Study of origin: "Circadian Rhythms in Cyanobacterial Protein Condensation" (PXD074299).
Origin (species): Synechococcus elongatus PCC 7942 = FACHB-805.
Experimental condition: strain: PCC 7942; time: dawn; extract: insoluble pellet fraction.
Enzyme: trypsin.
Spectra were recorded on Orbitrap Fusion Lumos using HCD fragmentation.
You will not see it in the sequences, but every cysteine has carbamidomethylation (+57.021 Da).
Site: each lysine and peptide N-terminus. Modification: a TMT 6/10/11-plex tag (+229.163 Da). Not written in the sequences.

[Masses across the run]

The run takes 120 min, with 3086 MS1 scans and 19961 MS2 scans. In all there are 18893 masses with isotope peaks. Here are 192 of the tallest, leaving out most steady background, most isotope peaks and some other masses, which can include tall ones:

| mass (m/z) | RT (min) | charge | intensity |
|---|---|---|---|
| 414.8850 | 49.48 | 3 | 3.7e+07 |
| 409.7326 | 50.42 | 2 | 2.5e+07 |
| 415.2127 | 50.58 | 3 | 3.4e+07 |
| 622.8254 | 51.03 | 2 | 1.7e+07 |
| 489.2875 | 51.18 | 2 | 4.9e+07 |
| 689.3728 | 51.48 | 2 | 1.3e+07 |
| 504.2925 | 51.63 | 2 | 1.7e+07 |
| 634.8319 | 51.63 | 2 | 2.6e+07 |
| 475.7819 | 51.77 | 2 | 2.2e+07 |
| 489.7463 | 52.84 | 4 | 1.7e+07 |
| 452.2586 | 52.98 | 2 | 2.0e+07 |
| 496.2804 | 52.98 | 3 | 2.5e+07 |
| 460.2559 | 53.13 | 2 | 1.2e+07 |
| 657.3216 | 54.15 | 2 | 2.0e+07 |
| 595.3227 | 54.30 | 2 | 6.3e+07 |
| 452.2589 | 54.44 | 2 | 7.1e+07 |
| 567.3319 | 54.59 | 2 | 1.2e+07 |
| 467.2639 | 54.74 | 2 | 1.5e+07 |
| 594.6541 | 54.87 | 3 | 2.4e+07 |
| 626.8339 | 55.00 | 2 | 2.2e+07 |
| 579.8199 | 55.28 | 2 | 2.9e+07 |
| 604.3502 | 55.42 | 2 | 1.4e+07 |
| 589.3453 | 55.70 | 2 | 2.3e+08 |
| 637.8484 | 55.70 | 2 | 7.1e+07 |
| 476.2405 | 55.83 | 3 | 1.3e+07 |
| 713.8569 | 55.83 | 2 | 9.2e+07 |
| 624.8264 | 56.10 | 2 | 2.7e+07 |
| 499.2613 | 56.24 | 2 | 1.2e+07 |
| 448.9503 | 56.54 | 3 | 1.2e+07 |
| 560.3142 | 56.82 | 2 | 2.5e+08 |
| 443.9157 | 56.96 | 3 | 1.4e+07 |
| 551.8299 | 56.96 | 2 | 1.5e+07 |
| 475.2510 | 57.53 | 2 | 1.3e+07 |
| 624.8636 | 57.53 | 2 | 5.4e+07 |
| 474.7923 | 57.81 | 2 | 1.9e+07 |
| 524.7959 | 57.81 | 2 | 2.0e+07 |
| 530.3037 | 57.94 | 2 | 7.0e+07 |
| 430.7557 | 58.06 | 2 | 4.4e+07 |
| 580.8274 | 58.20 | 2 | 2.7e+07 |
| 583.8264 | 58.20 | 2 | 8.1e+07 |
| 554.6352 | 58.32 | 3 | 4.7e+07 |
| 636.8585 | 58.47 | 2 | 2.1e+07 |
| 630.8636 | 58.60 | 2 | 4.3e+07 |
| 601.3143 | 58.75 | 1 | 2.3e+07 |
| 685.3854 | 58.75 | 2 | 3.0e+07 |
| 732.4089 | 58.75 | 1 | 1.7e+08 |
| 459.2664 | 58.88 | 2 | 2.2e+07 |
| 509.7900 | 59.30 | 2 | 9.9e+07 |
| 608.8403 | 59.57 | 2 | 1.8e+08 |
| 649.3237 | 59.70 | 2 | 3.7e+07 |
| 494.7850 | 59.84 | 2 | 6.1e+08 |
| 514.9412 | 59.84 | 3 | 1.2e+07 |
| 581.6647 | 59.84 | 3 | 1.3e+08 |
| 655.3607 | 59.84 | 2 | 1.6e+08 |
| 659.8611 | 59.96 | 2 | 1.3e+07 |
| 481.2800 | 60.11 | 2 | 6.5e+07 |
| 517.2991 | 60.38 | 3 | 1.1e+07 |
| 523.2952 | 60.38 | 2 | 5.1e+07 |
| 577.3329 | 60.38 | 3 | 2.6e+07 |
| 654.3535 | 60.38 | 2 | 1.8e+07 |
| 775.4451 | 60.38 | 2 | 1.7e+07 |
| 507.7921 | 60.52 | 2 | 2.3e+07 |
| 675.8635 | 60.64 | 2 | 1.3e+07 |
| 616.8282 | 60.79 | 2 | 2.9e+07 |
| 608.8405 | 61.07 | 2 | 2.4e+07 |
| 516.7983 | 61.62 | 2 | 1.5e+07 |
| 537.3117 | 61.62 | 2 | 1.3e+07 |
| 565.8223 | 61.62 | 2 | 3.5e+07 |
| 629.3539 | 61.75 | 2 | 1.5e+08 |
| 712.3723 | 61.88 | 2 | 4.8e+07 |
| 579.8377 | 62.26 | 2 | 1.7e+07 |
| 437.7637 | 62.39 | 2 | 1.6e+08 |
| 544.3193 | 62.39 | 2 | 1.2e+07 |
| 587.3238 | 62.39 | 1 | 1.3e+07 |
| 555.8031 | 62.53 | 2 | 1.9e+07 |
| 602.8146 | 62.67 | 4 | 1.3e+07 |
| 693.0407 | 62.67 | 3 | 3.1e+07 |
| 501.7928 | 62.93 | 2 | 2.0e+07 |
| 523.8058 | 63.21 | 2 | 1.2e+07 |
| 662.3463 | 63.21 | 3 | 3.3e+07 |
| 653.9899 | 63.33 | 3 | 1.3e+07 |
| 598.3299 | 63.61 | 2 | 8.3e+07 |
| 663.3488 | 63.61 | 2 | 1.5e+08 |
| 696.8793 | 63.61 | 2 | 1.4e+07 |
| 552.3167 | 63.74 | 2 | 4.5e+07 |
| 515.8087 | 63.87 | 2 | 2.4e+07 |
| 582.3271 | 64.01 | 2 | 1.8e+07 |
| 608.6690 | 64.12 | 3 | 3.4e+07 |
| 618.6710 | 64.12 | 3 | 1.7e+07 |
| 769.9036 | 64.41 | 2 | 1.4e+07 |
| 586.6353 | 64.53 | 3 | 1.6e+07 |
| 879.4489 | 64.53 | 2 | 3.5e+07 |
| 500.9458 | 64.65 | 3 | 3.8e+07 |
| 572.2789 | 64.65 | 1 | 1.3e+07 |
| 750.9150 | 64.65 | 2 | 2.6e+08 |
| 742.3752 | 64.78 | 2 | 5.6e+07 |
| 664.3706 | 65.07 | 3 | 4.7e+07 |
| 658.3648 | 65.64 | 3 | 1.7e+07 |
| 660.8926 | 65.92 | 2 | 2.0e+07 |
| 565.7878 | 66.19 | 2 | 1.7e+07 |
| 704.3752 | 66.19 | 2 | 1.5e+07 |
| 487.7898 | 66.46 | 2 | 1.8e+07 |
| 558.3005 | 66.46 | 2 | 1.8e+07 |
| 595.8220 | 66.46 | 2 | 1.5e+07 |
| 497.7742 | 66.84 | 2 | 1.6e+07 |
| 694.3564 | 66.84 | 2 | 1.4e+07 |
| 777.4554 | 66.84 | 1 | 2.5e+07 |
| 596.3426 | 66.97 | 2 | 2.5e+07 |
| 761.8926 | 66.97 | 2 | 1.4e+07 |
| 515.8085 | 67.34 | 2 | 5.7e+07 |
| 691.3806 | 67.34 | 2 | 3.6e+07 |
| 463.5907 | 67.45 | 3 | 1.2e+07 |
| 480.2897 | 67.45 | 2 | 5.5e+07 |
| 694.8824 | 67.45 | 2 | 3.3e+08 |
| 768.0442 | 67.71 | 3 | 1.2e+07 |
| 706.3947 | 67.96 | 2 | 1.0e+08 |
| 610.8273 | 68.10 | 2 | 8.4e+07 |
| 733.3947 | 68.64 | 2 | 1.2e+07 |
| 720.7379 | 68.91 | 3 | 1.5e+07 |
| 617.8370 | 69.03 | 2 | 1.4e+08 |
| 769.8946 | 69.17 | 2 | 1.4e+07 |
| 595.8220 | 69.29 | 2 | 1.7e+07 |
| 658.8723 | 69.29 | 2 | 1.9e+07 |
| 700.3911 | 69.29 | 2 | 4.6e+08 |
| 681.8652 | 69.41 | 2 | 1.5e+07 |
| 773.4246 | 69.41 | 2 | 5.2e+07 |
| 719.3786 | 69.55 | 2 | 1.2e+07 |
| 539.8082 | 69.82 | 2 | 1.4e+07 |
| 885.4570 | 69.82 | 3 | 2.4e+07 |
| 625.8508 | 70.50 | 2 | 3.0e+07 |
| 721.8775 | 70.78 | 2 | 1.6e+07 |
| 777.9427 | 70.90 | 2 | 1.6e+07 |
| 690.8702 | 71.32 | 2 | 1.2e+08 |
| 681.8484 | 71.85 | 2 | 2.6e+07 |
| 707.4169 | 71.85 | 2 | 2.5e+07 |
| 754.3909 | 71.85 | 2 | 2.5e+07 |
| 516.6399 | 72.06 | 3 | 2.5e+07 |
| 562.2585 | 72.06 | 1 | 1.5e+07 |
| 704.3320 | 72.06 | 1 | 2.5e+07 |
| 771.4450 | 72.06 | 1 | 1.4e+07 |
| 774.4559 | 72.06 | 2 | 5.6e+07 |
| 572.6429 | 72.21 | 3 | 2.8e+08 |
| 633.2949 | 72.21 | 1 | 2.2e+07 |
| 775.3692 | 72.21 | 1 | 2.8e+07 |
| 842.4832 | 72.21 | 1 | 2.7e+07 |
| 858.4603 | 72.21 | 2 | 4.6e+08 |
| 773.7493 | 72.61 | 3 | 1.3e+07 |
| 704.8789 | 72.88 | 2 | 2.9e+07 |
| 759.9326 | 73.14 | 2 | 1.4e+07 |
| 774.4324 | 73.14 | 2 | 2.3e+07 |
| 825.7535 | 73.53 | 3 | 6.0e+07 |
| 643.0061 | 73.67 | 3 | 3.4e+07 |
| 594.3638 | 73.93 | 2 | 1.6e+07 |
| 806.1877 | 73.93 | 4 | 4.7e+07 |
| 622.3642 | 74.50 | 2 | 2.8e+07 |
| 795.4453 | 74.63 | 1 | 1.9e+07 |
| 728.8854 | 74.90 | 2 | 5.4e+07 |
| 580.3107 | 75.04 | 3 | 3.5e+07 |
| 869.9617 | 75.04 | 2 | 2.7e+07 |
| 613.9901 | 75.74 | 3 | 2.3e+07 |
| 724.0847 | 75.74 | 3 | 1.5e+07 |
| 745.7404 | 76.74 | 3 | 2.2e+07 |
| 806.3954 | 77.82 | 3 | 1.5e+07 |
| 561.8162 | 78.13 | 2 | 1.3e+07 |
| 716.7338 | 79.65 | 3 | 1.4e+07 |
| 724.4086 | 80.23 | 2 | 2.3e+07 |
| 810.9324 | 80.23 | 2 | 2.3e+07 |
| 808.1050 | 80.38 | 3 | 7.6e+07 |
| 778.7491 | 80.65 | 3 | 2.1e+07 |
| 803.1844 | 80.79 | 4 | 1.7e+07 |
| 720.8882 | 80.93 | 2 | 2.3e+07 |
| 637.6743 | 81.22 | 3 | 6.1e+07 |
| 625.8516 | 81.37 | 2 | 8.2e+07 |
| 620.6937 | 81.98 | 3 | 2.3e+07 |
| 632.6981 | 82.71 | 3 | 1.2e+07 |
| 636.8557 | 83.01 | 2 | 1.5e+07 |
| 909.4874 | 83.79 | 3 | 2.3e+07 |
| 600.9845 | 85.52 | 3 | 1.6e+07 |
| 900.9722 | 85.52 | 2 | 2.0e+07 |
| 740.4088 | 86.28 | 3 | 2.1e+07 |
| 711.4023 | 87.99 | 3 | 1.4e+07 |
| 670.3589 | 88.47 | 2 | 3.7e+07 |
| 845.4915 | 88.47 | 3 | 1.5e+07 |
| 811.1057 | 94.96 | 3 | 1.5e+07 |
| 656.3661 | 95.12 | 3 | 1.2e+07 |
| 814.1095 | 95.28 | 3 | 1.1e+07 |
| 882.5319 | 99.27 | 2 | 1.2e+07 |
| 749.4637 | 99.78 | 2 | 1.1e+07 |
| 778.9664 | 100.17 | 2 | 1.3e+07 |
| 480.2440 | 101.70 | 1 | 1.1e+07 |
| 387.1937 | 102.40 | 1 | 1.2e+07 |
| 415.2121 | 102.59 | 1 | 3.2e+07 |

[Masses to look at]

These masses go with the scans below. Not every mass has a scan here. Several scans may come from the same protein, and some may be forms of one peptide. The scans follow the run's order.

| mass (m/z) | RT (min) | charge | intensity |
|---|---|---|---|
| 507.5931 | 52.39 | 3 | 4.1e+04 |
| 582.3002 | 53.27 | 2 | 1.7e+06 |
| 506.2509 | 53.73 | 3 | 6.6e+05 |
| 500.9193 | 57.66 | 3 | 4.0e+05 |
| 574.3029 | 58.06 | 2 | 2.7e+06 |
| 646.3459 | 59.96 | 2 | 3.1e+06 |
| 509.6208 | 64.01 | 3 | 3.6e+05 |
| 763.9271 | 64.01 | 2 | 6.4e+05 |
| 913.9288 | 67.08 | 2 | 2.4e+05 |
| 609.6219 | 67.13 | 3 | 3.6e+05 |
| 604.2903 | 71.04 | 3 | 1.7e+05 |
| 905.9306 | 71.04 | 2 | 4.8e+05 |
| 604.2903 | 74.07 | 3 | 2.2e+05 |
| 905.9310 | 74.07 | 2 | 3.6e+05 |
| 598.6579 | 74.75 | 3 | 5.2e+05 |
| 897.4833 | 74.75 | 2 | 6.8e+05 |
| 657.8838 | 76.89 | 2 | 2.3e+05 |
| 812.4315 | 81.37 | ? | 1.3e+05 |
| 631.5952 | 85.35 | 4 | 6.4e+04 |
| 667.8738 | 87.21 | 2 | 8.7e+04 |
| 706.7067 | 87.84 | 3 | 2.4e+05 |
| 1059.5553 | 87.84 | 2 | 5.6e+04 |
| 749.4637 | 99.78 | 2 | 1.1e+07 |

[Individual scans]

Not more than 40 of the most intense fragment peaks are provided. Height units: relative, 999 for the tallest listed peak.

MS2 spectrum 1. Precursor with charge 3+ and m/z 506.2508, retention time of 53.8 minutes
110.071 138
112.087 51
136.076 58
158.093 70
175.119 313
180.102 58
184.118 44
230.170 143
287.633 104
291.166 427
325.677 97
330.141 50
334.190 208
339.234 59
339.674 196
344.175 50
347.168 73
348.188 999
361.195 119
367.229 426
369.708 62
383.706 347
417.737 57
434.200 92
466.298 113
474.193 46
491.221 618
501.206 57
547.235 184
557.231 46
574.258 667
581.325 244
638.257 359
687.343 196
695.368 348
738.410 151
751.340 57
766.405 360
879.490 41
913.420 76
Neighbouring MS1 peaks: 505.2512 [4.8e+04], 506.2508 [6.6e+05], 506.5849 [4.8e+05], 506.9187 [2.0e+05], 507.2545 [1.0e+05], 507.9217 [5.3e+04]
Fragment ions: 110.071 [imm H], 112.087 [imm R-NH3], 158.093 [y1-NH3], 175.119 [y1], 184.118 [b1++], 230.170 [whole tag], 291.166 [b3++], 330.141 [y3-NH3], 339.234 [a1], 339.674 [b4-NH3++], 347.168 [y3], 348.188 [b4++], 367.229 [b1], 383.706 [b5++], 434.200 [y4], 466.298 [b2], 474.193 [y5-NH3], 491.221 [y5], 574.258 [y6-CH4SO], 581.325 [b3], 638.257 [y6], 687.343 [y7-CH4SO], 695.368 [b4], 738.410 [a5], 751.340 [y7], 766.405 [b5], 879.490 [b6]
Proposed peptide: HVDNALM[Oxidation]GSGDR
Posterior probability: 0.99
Protein: PKHD-type hydroxylase Synpcc7942_0015 (Synpcc7942_0015, Q31SC2)

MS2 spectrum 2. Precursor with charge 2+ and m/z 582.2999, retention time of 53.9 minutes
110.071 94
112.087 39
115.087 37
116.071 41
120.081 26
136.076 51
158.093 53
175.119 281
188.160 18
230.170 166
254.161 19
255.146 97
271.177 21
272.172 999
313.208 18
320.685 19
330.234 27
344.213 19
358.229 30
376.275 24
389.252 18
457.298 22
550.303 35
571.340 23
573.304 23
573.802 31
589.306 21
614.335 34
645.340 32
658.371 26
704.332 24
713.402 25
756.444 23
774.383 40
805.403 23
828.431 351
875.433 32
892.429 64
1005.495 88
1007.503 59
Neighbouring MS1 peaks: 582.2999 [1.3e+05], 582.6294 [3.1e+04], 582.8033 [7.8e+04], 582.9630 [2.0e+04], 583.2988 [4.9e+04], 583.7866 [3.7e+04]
Fragment ions: 112.087 [imm R-NH3], 158.093 [y1-NH3], 175.119 [y1], 230.170 [whole tag], 254.161 [y2-H2O], 255.146 [y2-NH3], 272.172 [y2], 550.303 [precursor-CH4SO++], 573.304 [precursor-H2O++], 573.802 [precursor-NH3++], 614.335 [b4-CH4SO], 713.402 [b5-CH4SO], 828.431 [b6-CH4SO], 892.429 [b6]
Proposed peptide: M[Oxidation]ATEVDPR
Posterior probability: 0.90
Protein: Imidazoleglycerol-phosphate dehydratase (hisB, Q31S12)

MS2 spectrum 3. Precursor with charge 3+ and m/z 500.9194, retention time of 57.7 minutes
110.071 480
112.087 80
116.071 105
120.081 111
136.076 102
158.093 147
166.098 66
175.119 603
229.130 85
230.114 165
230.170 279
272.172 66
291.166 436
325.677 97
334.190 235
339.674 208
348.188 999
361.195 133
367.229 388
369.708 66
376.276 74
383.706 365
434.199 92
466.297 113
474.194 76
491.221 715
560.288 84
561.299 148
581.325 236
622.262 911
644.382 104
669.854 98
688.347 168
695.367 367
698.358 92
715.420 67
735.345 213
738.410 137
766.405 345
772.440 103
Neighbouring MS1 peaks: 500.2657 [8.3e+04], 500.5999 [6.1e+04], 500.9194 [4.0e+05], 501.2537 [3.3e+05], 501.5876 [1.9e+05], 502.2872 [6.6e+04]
Compared with scan 1, the neutral mass is about 15.99 Da lighter. The peaks in common include scan 1's b3++, b4, b4++, b5, b5++, y1, y4 and y5. Moved by the same mass: that scan's y6 to 622.262, y7 to 735.345.
Fragment ions: 110.071 [imm H], 112.087 [imm R-NH3], 158.093 [y1-NH3], 175.119 [y1], 230.170 [whole tag], 291.166 [b3++], 339.674 [b4-NH3++], 348.188 [b4++], 367.229 [b1], 383.706 [b5++], 434.199 [y4], 466.297 [b2], 474.194 [y5-NH3], 491.221 [y5], 581.325 [b3], 622.262 [y6], 695.367 [b4], 735.345 [y7], 738.410 [a5], 766.405 [b5]
Proposed peptide: HVDNALMGSGDR
Posterior probability: 0.99
Protein: PKHD-type hydroxylase Synpcc7942_0015 (Synpcc7942_0015, Q31SC2)
Probable second peptide in the scan: DSAGQIHALSDR/3 at m/z 500.27, with 560.288 [b4], 561.299 [y5], 688.347 [b5], 698.358 [y6]

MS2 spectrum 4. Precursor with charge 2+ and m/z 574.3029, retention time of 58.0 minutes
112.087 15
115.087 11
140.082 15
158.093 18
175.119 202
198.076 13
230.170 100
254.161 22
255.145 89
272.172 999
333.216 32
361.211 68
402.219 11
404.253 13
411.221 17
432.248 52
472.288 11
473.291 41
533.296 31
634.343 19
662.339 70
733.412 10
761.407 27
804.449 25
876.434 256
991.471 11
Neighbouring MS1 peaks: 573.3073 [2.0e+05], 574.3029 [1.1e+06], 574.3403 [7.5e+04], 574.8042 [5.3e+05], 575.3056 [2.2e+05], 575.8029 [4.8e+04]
Relative to scan 2, the neutral mass is about 15.99 Da lighter. The peaks in common include that scan's y1 and y2. Shifted by that mass: scan 2's b6 to 876.434.
Fragment ions: 112.087 [imm R-NH3], 158.093 [y1-NH3], 175.119 [y1], 230.170 [whole tag], 254.161 [y2-H2O], 255.145 [y2-NH3], 272.172 [y2], 333.216 [a1], 361.211 [b1], 404.253 [a2], 432.248 [b2], 533.296 [b3], 634.343 [a4], 662.339 [b4], 733.412 [a5], 761.407 [b5], 876.434 [b6]
Proposed peptide: MATEVDPR
Posterior probability: 0.99
Protein: Imidazoleglycerol-phosphate dehydratase (hisB, Q31S12)

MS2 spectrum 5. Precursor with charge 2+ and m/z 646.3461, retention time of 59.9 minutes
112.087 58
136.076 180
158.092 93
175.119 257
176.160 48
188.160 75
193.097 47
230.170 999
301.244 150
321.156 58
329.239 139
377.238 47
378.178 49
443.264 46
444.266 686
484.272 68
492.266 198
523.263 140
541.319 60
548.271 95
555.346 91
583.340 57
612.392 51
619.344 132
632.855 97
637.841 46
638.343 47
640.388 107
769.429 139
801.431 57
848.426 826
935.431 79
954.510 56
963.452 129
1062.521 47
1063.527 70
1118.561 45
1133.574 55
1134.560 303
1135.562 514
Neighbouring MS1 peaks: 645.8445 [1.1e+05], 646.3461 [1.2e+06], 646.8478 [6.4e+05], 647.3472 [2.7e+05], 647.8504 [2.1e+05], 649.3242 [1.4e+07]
Fragment ions: 112.087 [imm R-NH3], 136.076 [imm Y], 158.092 [y1-NH3], 175.119 [y1], 230.170 [whole tag], 301.244 [a1], 321.156 [y2-NH3], 329.239 [b1], 378.178 [y3-NH3], 444.266 [b2], 523.263 [y4], 541.319 [b3], 612.392 [a4], 640.388 [b4], 769.429 [b5], 848.426 [y7], 954.510 [b7], 963.452 [y8]
Proposed peptide: VDPVEQGYR
Posterior probability: 0.99
Protein: PKHD-type hydroxylase Synpcc7942_0015 (Synpcc7942_0015, Q31SC2)

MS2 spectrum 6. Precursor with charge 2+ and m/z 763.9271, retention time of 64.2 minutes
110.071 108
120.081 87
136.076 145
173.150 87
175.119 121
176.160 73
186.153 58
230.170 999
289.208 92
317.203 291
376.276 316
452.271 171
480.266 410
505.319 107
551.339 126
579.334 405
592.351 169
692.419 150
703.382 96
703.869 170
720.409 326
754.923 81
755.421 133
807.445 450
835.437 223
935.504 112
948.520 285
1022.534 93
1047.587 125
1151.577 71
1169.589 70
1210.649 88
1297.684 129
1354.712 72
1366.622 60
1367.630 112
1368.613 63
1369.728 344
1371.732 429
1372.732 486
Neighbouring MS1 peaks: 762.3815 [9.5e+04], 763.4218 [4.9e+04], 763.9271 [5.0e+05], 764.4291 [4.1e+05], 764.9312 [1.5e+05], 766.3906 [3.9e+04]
Fragment ions: 136.076 [imm Y], 230.170 [whole tag], 289.208 [a1], 317.203 [b1], 376.276 [y1], 452.271 [a2], 480.266 [b2], 505.319 [y2], 551.339 [a3], 579.334 [b3], 592.351 [y3], 692.419 [b4], 703.382 [y4-NH3], 720.409 [y4], 754.923 [precursor-H2O++], 755.421 [precursor-NH3++], 807.445 [b5], 835.437 [y5], 935.504 [b6], 948.520 [y6], 1022.534 [b7], 1047.587 [y7], 1151.577 [b8], 1210.649 [y8]
Proposed peptide: SYVLDQSEK
Posterior probability: 0.99
Protein: Cytochrome c6 (petJ, P25935)

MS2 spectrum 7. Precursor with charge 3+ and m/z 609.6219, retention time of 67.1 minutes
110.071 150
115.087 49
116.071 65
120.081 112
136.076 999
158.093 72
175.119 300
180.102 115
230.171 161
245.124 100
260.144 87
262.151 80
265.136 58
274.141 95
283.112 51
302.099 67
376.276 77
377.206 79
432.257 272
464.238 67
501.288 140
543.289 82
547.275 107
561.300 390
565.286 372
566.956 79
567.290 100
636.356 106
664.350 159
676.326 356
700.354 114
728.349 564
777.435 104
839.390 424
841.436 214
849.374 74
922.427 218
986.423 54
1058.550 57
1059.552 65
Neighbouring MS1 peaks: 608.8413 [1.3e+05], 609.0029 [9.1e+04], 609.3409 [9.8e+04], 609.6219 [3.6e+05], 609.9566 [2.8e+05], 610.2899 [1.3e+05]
Fragment ions: 136.076 [imm Y], 158.093 [y1-NH3], 175.119 [y1], 230.171 [whole tag], 245.124 [y2-NH3], 262.151 [y2], 302.099 [internal DEG], 377.206 [b1], 432.257 [y4], 464.238 [b2], 501.288 [b3-CH4SO], 543.289 [y5-H2O], 547.275 [b3-H2O], 561.300 [y5], 565.286 [b3], 664.350 [b4-CH4SO], 676.326 [y6], 700.354 [a4], 728.349 [b4], 777.435 [b5-CH4SO], 839.390 [y7], 841.436 [b5], 922.427 [y8-CH4SO], 986.423 [y8]
Proposed peptide: M[Oxidation]STYLM[Oxidation]YDEGLSR
Posterior probability: 0.99
Protein: Glycogen synthase (glgA, Q935Y7)

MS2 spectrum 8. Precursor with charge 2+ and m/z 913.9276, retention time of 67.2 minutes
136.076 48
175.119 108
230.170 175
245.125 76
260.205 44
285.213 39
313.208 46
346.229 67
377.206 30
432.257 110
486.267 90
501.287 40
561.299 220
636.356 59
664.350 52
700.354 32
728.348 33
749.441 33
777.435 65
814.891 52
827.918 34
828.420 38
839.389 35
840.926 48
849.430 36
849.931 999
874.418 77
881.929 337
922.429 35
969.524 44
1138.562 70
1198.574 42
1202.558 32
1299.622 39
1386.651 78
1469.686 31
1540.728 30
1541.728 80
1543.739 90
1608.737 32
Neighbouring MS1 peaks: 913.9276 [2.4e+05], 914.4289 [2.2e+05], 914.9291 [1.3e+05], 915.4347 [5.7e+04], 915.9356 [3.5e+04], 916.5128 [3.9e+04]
Same neutral mass as scan 7, at another charge and at about the same time. Recurring here: that scan's b1, b4, y1, y4, y5 and y7.
Fragment ions: 136.076 [imm Y], 175.119 [y1], 230.170 [whole tag], 245.125 [y2-NH3], 377.206 [b1], 432.257 [y4], 501.287 [b3-CH4SO], 561.299 [y5], 664.350 [b4-CH4SO], 700.354 [a4], 728.348 [b4], 777.435 [b5-CH4SO], 839.389 [y7], 881.929 [precursor-CH4SO++], 922.429 [y8-CH4SO], 1198.574 [y10-CH4SO], 1202.558 [b8-CH4SO], 1299.622 [y11-CH4SO], 1386.651 [y12-CH4SO]
Proposed peptide: M[Oxidation]STYLM[Oxidation]YDEGLSR
Posterior probability: 0.99
Protein: Glycogen synthase (glgA, Q935Y7)

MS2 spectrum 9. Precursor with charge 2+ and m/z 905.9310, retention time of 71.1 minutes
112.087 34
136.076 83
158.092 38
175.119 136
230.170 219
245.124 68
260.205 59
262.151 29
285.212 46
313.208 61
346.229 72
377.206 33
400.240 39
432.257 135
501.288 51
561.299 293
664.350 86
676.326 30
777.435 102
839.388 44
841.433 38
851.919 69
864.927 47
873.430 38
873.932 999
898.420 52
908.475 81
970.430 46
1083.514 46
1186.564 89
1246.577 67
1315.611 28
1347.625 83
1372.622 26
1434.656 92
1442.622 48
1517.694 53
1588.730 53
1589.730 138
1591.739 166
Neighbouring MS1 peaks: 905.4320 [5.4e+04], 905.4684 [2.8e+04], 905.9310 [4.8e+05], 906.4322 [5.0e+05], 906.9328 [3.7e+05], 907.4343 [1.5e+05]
Against scan 8, this peptide measures about 15.99 Da lighter. Shared peaks include scan 8's b1, y1, y4, y5 and y7.
Fragment ions: 112.087 [imm R-NH3], 136.076 [imm Y], 158.092 [y1-NH3], 175.119 [y1], 230.170 [whole tag], 245.124 [y2-NH3], 262.151 [y2], 377.206 [b1], 400.240 [b2-CH4SO], 432.257 [y4], 501.288 [b3-CH4SO], 561.299 [y5], 664.350 [b4-CH4SO], 676.326 [y6], 777.435 [b5-CH4SO], 839.388 [y7], 841.433 [b5], 873.932 [precursor-CH4SO++], 908.475 [b6-CH4SO], 970.430 [y8], 1083.514 [y9], 1186.564 [b8-CH4SO], 1246.577 [y10], 1315.611 [b9-CH4SO], 1347.625 [y11], 1372.622 [b10-CH4SO], 1434.656 [y12]
Proposed peptide: M[Oxidation]STYLMYDEGLSR
Posterior probability: 0.99
Protein: Glycogen synthase (glgA, Q935Y7)

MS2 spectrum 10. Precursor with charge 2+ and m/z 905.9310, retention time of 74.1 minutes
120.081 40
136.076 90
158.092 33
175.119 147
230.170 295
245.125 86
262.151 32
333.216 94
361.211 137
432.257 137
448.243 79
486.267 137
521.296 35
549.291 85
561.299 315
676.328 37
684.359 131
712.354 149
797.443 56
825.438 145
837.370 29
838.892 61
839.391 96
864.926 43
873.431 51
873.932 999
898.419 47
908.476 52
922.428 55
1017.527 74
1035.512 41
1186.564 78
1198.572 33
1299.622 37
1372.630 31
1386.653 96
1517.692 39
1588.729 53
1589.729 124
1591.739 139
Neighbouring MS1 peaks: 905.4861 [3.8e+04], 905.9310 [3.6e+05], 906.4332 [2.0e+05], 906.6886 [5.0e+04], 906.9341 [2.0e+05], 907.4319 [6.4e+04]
The same precursor as scan 9, but 3 min later. A modification may sit on another residue here, which would move the fragments between the two sites. The peaks in common include that scan's y1, y2, y4, y5, y6 and y7.
Fragment ions: 136.076 [imm Y], 158.092 [y1-NH3], 175.119 [y1], 230.170 [whole tag], 245.125 [y2-NH3], 262.151 [y2], 333.216 [a1], 361.211 [b1], 432.257 [y4], 448.243 [b2], 521.296 [a3], 549.291 [b3], 561.299 [y5], 676.328 [y6], 684.359 [a4], 712.354 [b4], 797.443 [a5], 825.438 [b5], 839.391 [y7], 873.932 [precursor-CH4SO++], 908.476 [b6-CH4SO], 922.428 [y8-CH4SO], 1035.512 [y9-CH4SO], 1186.564 [b8-CH4SO], 1198.572 [y10-CH4SO], 1299.622 [y11-CH4SO], 1372.630 [b10-CH4SO], 1386.653 [y12-CH4SO]
Proposed peptide: MSTYLM[Oxidation]YDEGLSR
Posterior probability: 0.99
Protein: Glycogen synthase (glgA, Q935Y7)

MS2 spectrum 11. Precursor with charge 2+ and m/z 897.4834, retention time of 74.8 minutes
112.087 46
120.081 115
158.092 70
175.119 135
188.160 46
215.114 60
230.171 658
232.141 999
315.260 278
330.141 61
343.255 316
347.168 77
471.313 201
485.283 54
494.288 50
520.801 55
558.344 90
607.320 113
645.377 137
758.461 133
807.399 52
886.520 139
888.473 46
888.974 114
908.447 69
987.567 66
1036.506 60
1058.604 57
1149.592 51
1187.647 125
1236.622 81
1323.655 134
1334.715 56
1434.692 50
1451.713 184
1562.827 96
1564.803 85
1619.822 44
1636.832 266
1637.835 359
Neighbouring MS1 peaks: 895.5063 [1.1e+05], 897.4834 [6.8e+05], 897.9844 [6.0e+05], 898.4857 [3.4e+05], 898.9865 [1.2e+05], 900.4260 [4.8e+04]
Fragment ions: 112.087 [imm R-NH3], 120.081 [imm F], 158.092 [y1-NH3], 175.119 [y1], 215.114 [y2-NH3], 230.171 [whole tag], 232.141 [y2], 315.260 [a1], 330.141 [y3-NH3], 343.255 [b1], 347.168 [y3], 471.313 [b2], 558.344 [b3], 607.320 [y5], 645.377 [b4], 758.461 [b5], 807.399 [y7], 886.520 [b6], 888.473 [precursor-H2O++], 888.974 [precursor-NH3++], 908.447 [y8], 987.567 [b7], 1036.506 [y9], 1058.604 [b8], 1149.592 [y10], 1187.647 [b9], 1236.622 [y11], 1323.655 [y12], 1334.715 [b10], 1434.692 [y13-NH3], 1451.713 [y13], 1562.827 [b12]
Proposed peptide: IQSSLQTAEFIDGR
Posterior probability: 0.99
Protein: PKHD-type hydroxylase Synpcc7942_0015 (Synpcc7942_0015, Q31SC2)

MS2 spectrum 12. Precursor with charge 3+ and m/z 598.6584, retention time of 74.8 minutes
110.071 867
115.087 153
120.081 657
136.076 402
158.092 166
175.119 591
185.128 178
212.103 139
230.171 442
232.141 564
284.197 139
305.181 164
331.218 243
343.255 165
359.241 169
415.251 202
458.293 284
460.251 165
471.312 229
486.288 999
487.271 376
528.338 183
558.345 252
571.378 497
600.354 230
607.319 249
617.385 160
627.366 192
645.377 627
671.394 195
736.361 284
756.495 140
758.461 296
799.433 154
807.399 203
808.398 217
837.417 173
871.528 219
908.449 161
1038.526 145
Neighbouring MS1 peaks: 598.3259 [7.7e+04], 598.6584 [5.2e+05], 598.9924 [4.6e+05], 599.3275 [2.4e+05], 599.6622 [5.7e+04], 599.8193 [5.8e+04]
The same neutral mass as scan 11, at another charge and at about the same time. The peaks in common include scan 11's b3, b4, b5, y1, y2, y5, y7 and y8.
Fragment ions: 120.081 [imm F], 158.092 [y1-NH3], 175.119 [y1], 230.171 [whole tag], 232.141 [y2], 343.255 [b1], 460.251 [y4], 471.312 [b2], 558.345 [b3], 607.319 [y5], 617.385 [a4], 627.366 [b4-H2O], 645.377 [b4], 736.361 [y6], 758.461 [b5], 807.399 [y7], 908.449 [y8]
Proposed peptide: IQSSLQTAEFIDGR
Posterior probability: 0.99
Protein: PKHD-type hydroxylase Synpcc7942_0015 (Synpcc7942_0015, Q31SC2)

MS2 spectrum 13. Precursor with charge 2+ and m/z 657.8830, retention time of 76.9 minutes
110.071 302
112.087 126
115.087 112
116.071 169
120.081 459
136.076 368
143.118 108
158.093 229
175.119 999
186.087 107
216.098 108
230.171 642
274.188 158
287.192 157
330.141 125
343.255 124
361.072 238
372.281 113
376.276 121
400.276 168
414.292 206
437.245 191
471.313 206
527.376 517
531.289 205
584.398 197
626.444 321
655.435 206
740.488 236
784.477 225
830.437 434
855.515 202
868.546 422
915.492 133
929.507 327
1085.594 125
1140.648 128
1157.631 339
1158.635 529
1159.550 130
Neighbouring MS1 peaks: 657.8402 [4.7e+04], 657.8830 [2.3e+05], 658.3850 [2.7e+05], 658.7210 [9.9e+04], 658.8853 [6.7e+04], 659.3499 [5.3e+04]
Fragment ions: 112.087 [imm R-NH3], 158.093 [y1-NH3], 175.119 [y1], 230.171 [whole tag], 287.192 [b1], 330.141 [y3-NH3], 372.281 [a2], 400.276 [b2], 471.313 [b3], 531.289 [y5], 584.398 [b4], 655.435 [b5], 784.477 [b6], 855.515 [b7], 915.492 [y9], 1140.648 [b10]
Proposed peptide: GLALAEALGDR
Posterior probability: 0.99
Protein: Imidazoleglycerol-phosphate dehydratase (hisB, Q31S12)

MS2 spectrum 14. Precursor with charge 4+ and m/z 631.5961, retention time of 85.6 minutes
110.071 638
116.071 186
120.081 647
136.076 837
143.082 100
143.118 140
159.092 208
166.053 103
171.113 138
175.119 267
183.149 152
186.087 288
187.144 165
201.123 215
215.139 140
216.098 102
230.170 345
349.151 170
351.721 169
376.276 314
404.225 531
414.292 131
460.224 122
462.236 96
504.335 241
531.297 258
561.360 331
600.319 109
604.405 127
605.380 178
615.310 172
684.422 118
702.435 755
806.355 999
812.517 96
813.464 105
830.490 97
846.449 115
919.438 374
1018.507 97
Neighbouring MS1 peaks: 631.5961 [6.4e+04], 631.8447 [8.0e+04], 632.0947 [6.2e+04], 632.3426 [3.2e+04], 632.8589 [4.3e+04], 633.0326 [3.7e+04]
Fragment ions: 136.076 [imm Y], 143.118 [internal IG-CO], 171.113 [internal IG], 186.087 [internal GQ], 187.144 [internal TI-CO], 201.123 [internal VT], 215.139 [internal TI], 230.170 [whole tag], 349.151 [internal GQY], 351.721 [y4++], 376.276 [y1], 462.236 [internal IGQY], 504.335 [y2], 531.297 [b3], 605.380 [y3], 684.422 [y4-H2O], 702.435 [y4], 806.355 [b5], 813.464 [y5-NH3], 830.490 [y5], 919.438 [b6], 1018.507 [b7]
Proposed peptide: SVDCDIVTIGQYLQPTQK
Posterior probability: 0.99
Protein: Lipoyl synthase (lipA, Q31QU5)

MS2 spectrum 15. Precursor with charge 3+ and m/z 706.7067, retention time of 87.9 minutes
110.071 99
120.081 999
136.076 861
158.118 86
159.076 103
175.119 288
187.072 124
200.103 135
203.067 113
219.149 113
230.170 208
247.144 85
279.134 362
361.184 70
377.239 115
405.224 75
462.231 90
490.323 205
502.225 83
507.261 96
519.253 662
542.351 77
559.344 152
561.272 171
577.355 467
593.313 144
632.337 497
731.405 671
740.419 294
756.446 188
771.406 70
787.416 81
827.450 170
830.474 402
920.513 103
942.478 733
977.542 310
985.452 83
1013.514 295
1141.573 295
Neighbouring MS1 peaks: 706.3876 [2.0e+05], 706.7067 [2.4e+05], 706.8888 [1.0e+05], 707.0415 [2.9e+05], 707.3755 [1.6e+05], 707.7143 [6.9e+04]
Fragment ions: 120.081 [imm F], 136.076 [imm Y], 159.076 [internal GT], 175.119 [y1], 187.072 [internal DA], 200.103 [internal AQ], 203.067 [internal SD], 219.149 [internal FV-CO], 230.170 [whole tag], 247.144 [internal FV], 361.184 [y3], 377.239 [b1], 462.231 [y4], 490.323 [b2], 502.225 [y5-NH3], 519.253 [y5], 559.344 [b3-H2O], 577.355 [b3], 632.337 [y6], 731.405 [y7], 740.419 [b4], 827.450 [b5], 830.474 [y8], 942.478 [b6], 977.542 [y9], 1013.514 [b7], 1141.573 [b8]
Proposed peptide: FLSYSDAQFVVLGTGER
Posterior probability: 0.99
Protein: Glycogen synthase (glgA, Q935Y7)

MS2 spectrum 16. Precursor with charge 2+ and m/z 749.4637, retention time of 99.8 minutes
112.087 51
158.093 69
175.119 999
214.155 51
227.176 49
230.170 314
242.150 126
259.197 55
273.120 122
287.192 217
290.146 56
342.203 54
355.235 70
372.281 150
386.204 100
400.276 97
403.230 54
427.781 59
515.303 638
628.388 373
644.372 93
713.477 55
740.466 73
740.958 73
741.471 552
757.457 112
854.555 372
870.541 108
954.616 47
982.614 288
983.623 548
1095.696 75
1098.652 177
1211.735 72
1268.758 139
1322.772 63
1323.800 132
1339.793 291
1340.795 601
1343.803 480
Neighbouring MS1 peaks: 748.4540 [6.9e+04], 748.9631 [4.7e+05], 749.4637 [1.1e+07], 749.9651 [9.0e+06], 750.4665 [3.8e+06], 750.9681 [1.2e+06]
Fragment ions: 112.087 [imm R-NH3], 158.093 [y1-NH3], 175.119 [y1], 214.155 [internal LQ-CO], 227.176 [internal LL], 230.170 [whole tag], 242.150 [internal LQ], 259.197 [a1], 273.120 [y2-NH3], 287.192 [b1], 290.146 [y2], 342.203 [internal IDL], 355.235 [internal LLQ], 372.281 [a2], 386.204 [y3-NH3], 400.276 [b2], 403.230 [y3], 515.303 [b3], 628.388 [b4], 644.372 [y5], 713.477 [a5], 740.466 [precursor-H2O++], 740.958 [precursor-NH3++], 741.471 [b5], 757.457 [y6], 854.555 [b6], 870.541 [y7], 954.616 [a7], 982.614 [b7], 983.623 [y8], 1095.696 [b8], 1098.652 [y9], 1211.735 [y10], 1323.800 [b10]
Proposed peptide: GIDLLLQILDR
Posterior probability: 0.99
Protein: Glycogen synthase (glgA, Q935Y7)

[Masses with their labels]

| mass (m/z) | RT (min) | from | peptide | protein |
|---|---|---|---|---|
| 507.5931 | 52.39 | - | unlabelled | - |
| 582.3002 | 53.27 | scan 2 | M[Oxidation]ATEVDPR | hisB |
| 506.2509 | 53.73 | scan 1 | HVDNALM[Oxidation]GSGDR | Synpcc7942_0015 |
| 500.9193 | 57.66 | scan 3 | HVDNALMGSGDR | Synpcc7942_0015 |
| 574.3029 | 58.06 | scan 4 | MATEVDPR | hisB |
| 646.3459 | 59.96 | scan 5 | VDPVEQGYR | Synpcc7942_0015 |
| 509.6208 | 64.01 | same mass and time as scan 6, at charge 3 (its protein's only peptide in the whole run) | SYVLDQSEK | petJ (rests on one peptide) |
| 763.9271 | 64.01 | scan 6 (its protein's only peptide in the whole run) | SYVLDQSEK | petJ (rests on one peptide) |
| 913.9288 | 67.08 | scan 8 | M[Oxidation]STYLM[Oxidation]YDEGLSR | glgA |
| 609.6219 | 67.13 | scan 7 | M[Oxidation]STYLM[Oxidation]YDEGLSR | glgA |
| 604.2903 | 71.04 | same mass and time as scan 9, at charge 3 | M[Oxidation]STYLMYDEGLSR | glgA |
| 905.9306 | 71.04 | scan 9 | M[Oxidation]STYLMYDEGLSR | glgA |
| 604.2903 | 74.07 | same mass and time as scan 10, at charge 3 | MSTYLM[Oxidation]YDEGLSR | glgA |
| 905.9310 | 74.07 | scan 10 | MSTYLM[Oxidation]YDEGLSR | glgA |
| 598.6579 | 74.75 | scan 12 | IQSSLQTAEFIDGR | Synpcc7942_0015 |
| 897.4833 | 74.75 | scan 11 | IQSSLQTAEFIDGR | Synpcc7942_0015 |
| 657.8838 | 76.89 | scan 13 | GLALAEALGDR | hisB |
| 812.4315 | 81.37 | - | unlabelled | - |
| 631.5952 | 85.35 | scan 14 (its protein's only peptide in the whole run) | SVDCDIVTIGQYLQPTQK | lipA (rests on one peptide) |
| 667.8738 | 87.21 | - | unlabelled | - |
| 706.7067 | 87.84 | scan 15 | FLSYSDAQFVVLGTGER | glgA |
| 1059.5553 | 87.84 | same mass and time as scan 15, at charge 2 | FLSYSDAQFVVLGTGER | glgA |
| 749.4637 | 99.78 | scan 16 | GIDLLLQILDR | glgA |

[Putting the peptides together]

- Scans 1, 3, 5, 11 and 12: 3 peptides of PKHD-type hydroxylase Synpcc7942_0015 (Synpcc7942_0015, Q31SC2). These scans cover residues 17-30, 96-107 and 159-167 of its 223 residues.
- Scans 2, 4 and 13: 2 peptides of Imidazoleglycerol-phosphate dehydratase (hisB, Q31S12). These scans cover residues 89-99 and 190-197 of its 209 residues.
- Scans 7, 8, 9, 10, 15 and 16: 3 peptides of Glycogen synthase (glgA, Q935Y7). These scans cover residues 286-313 and 330-342 of its 465 residues.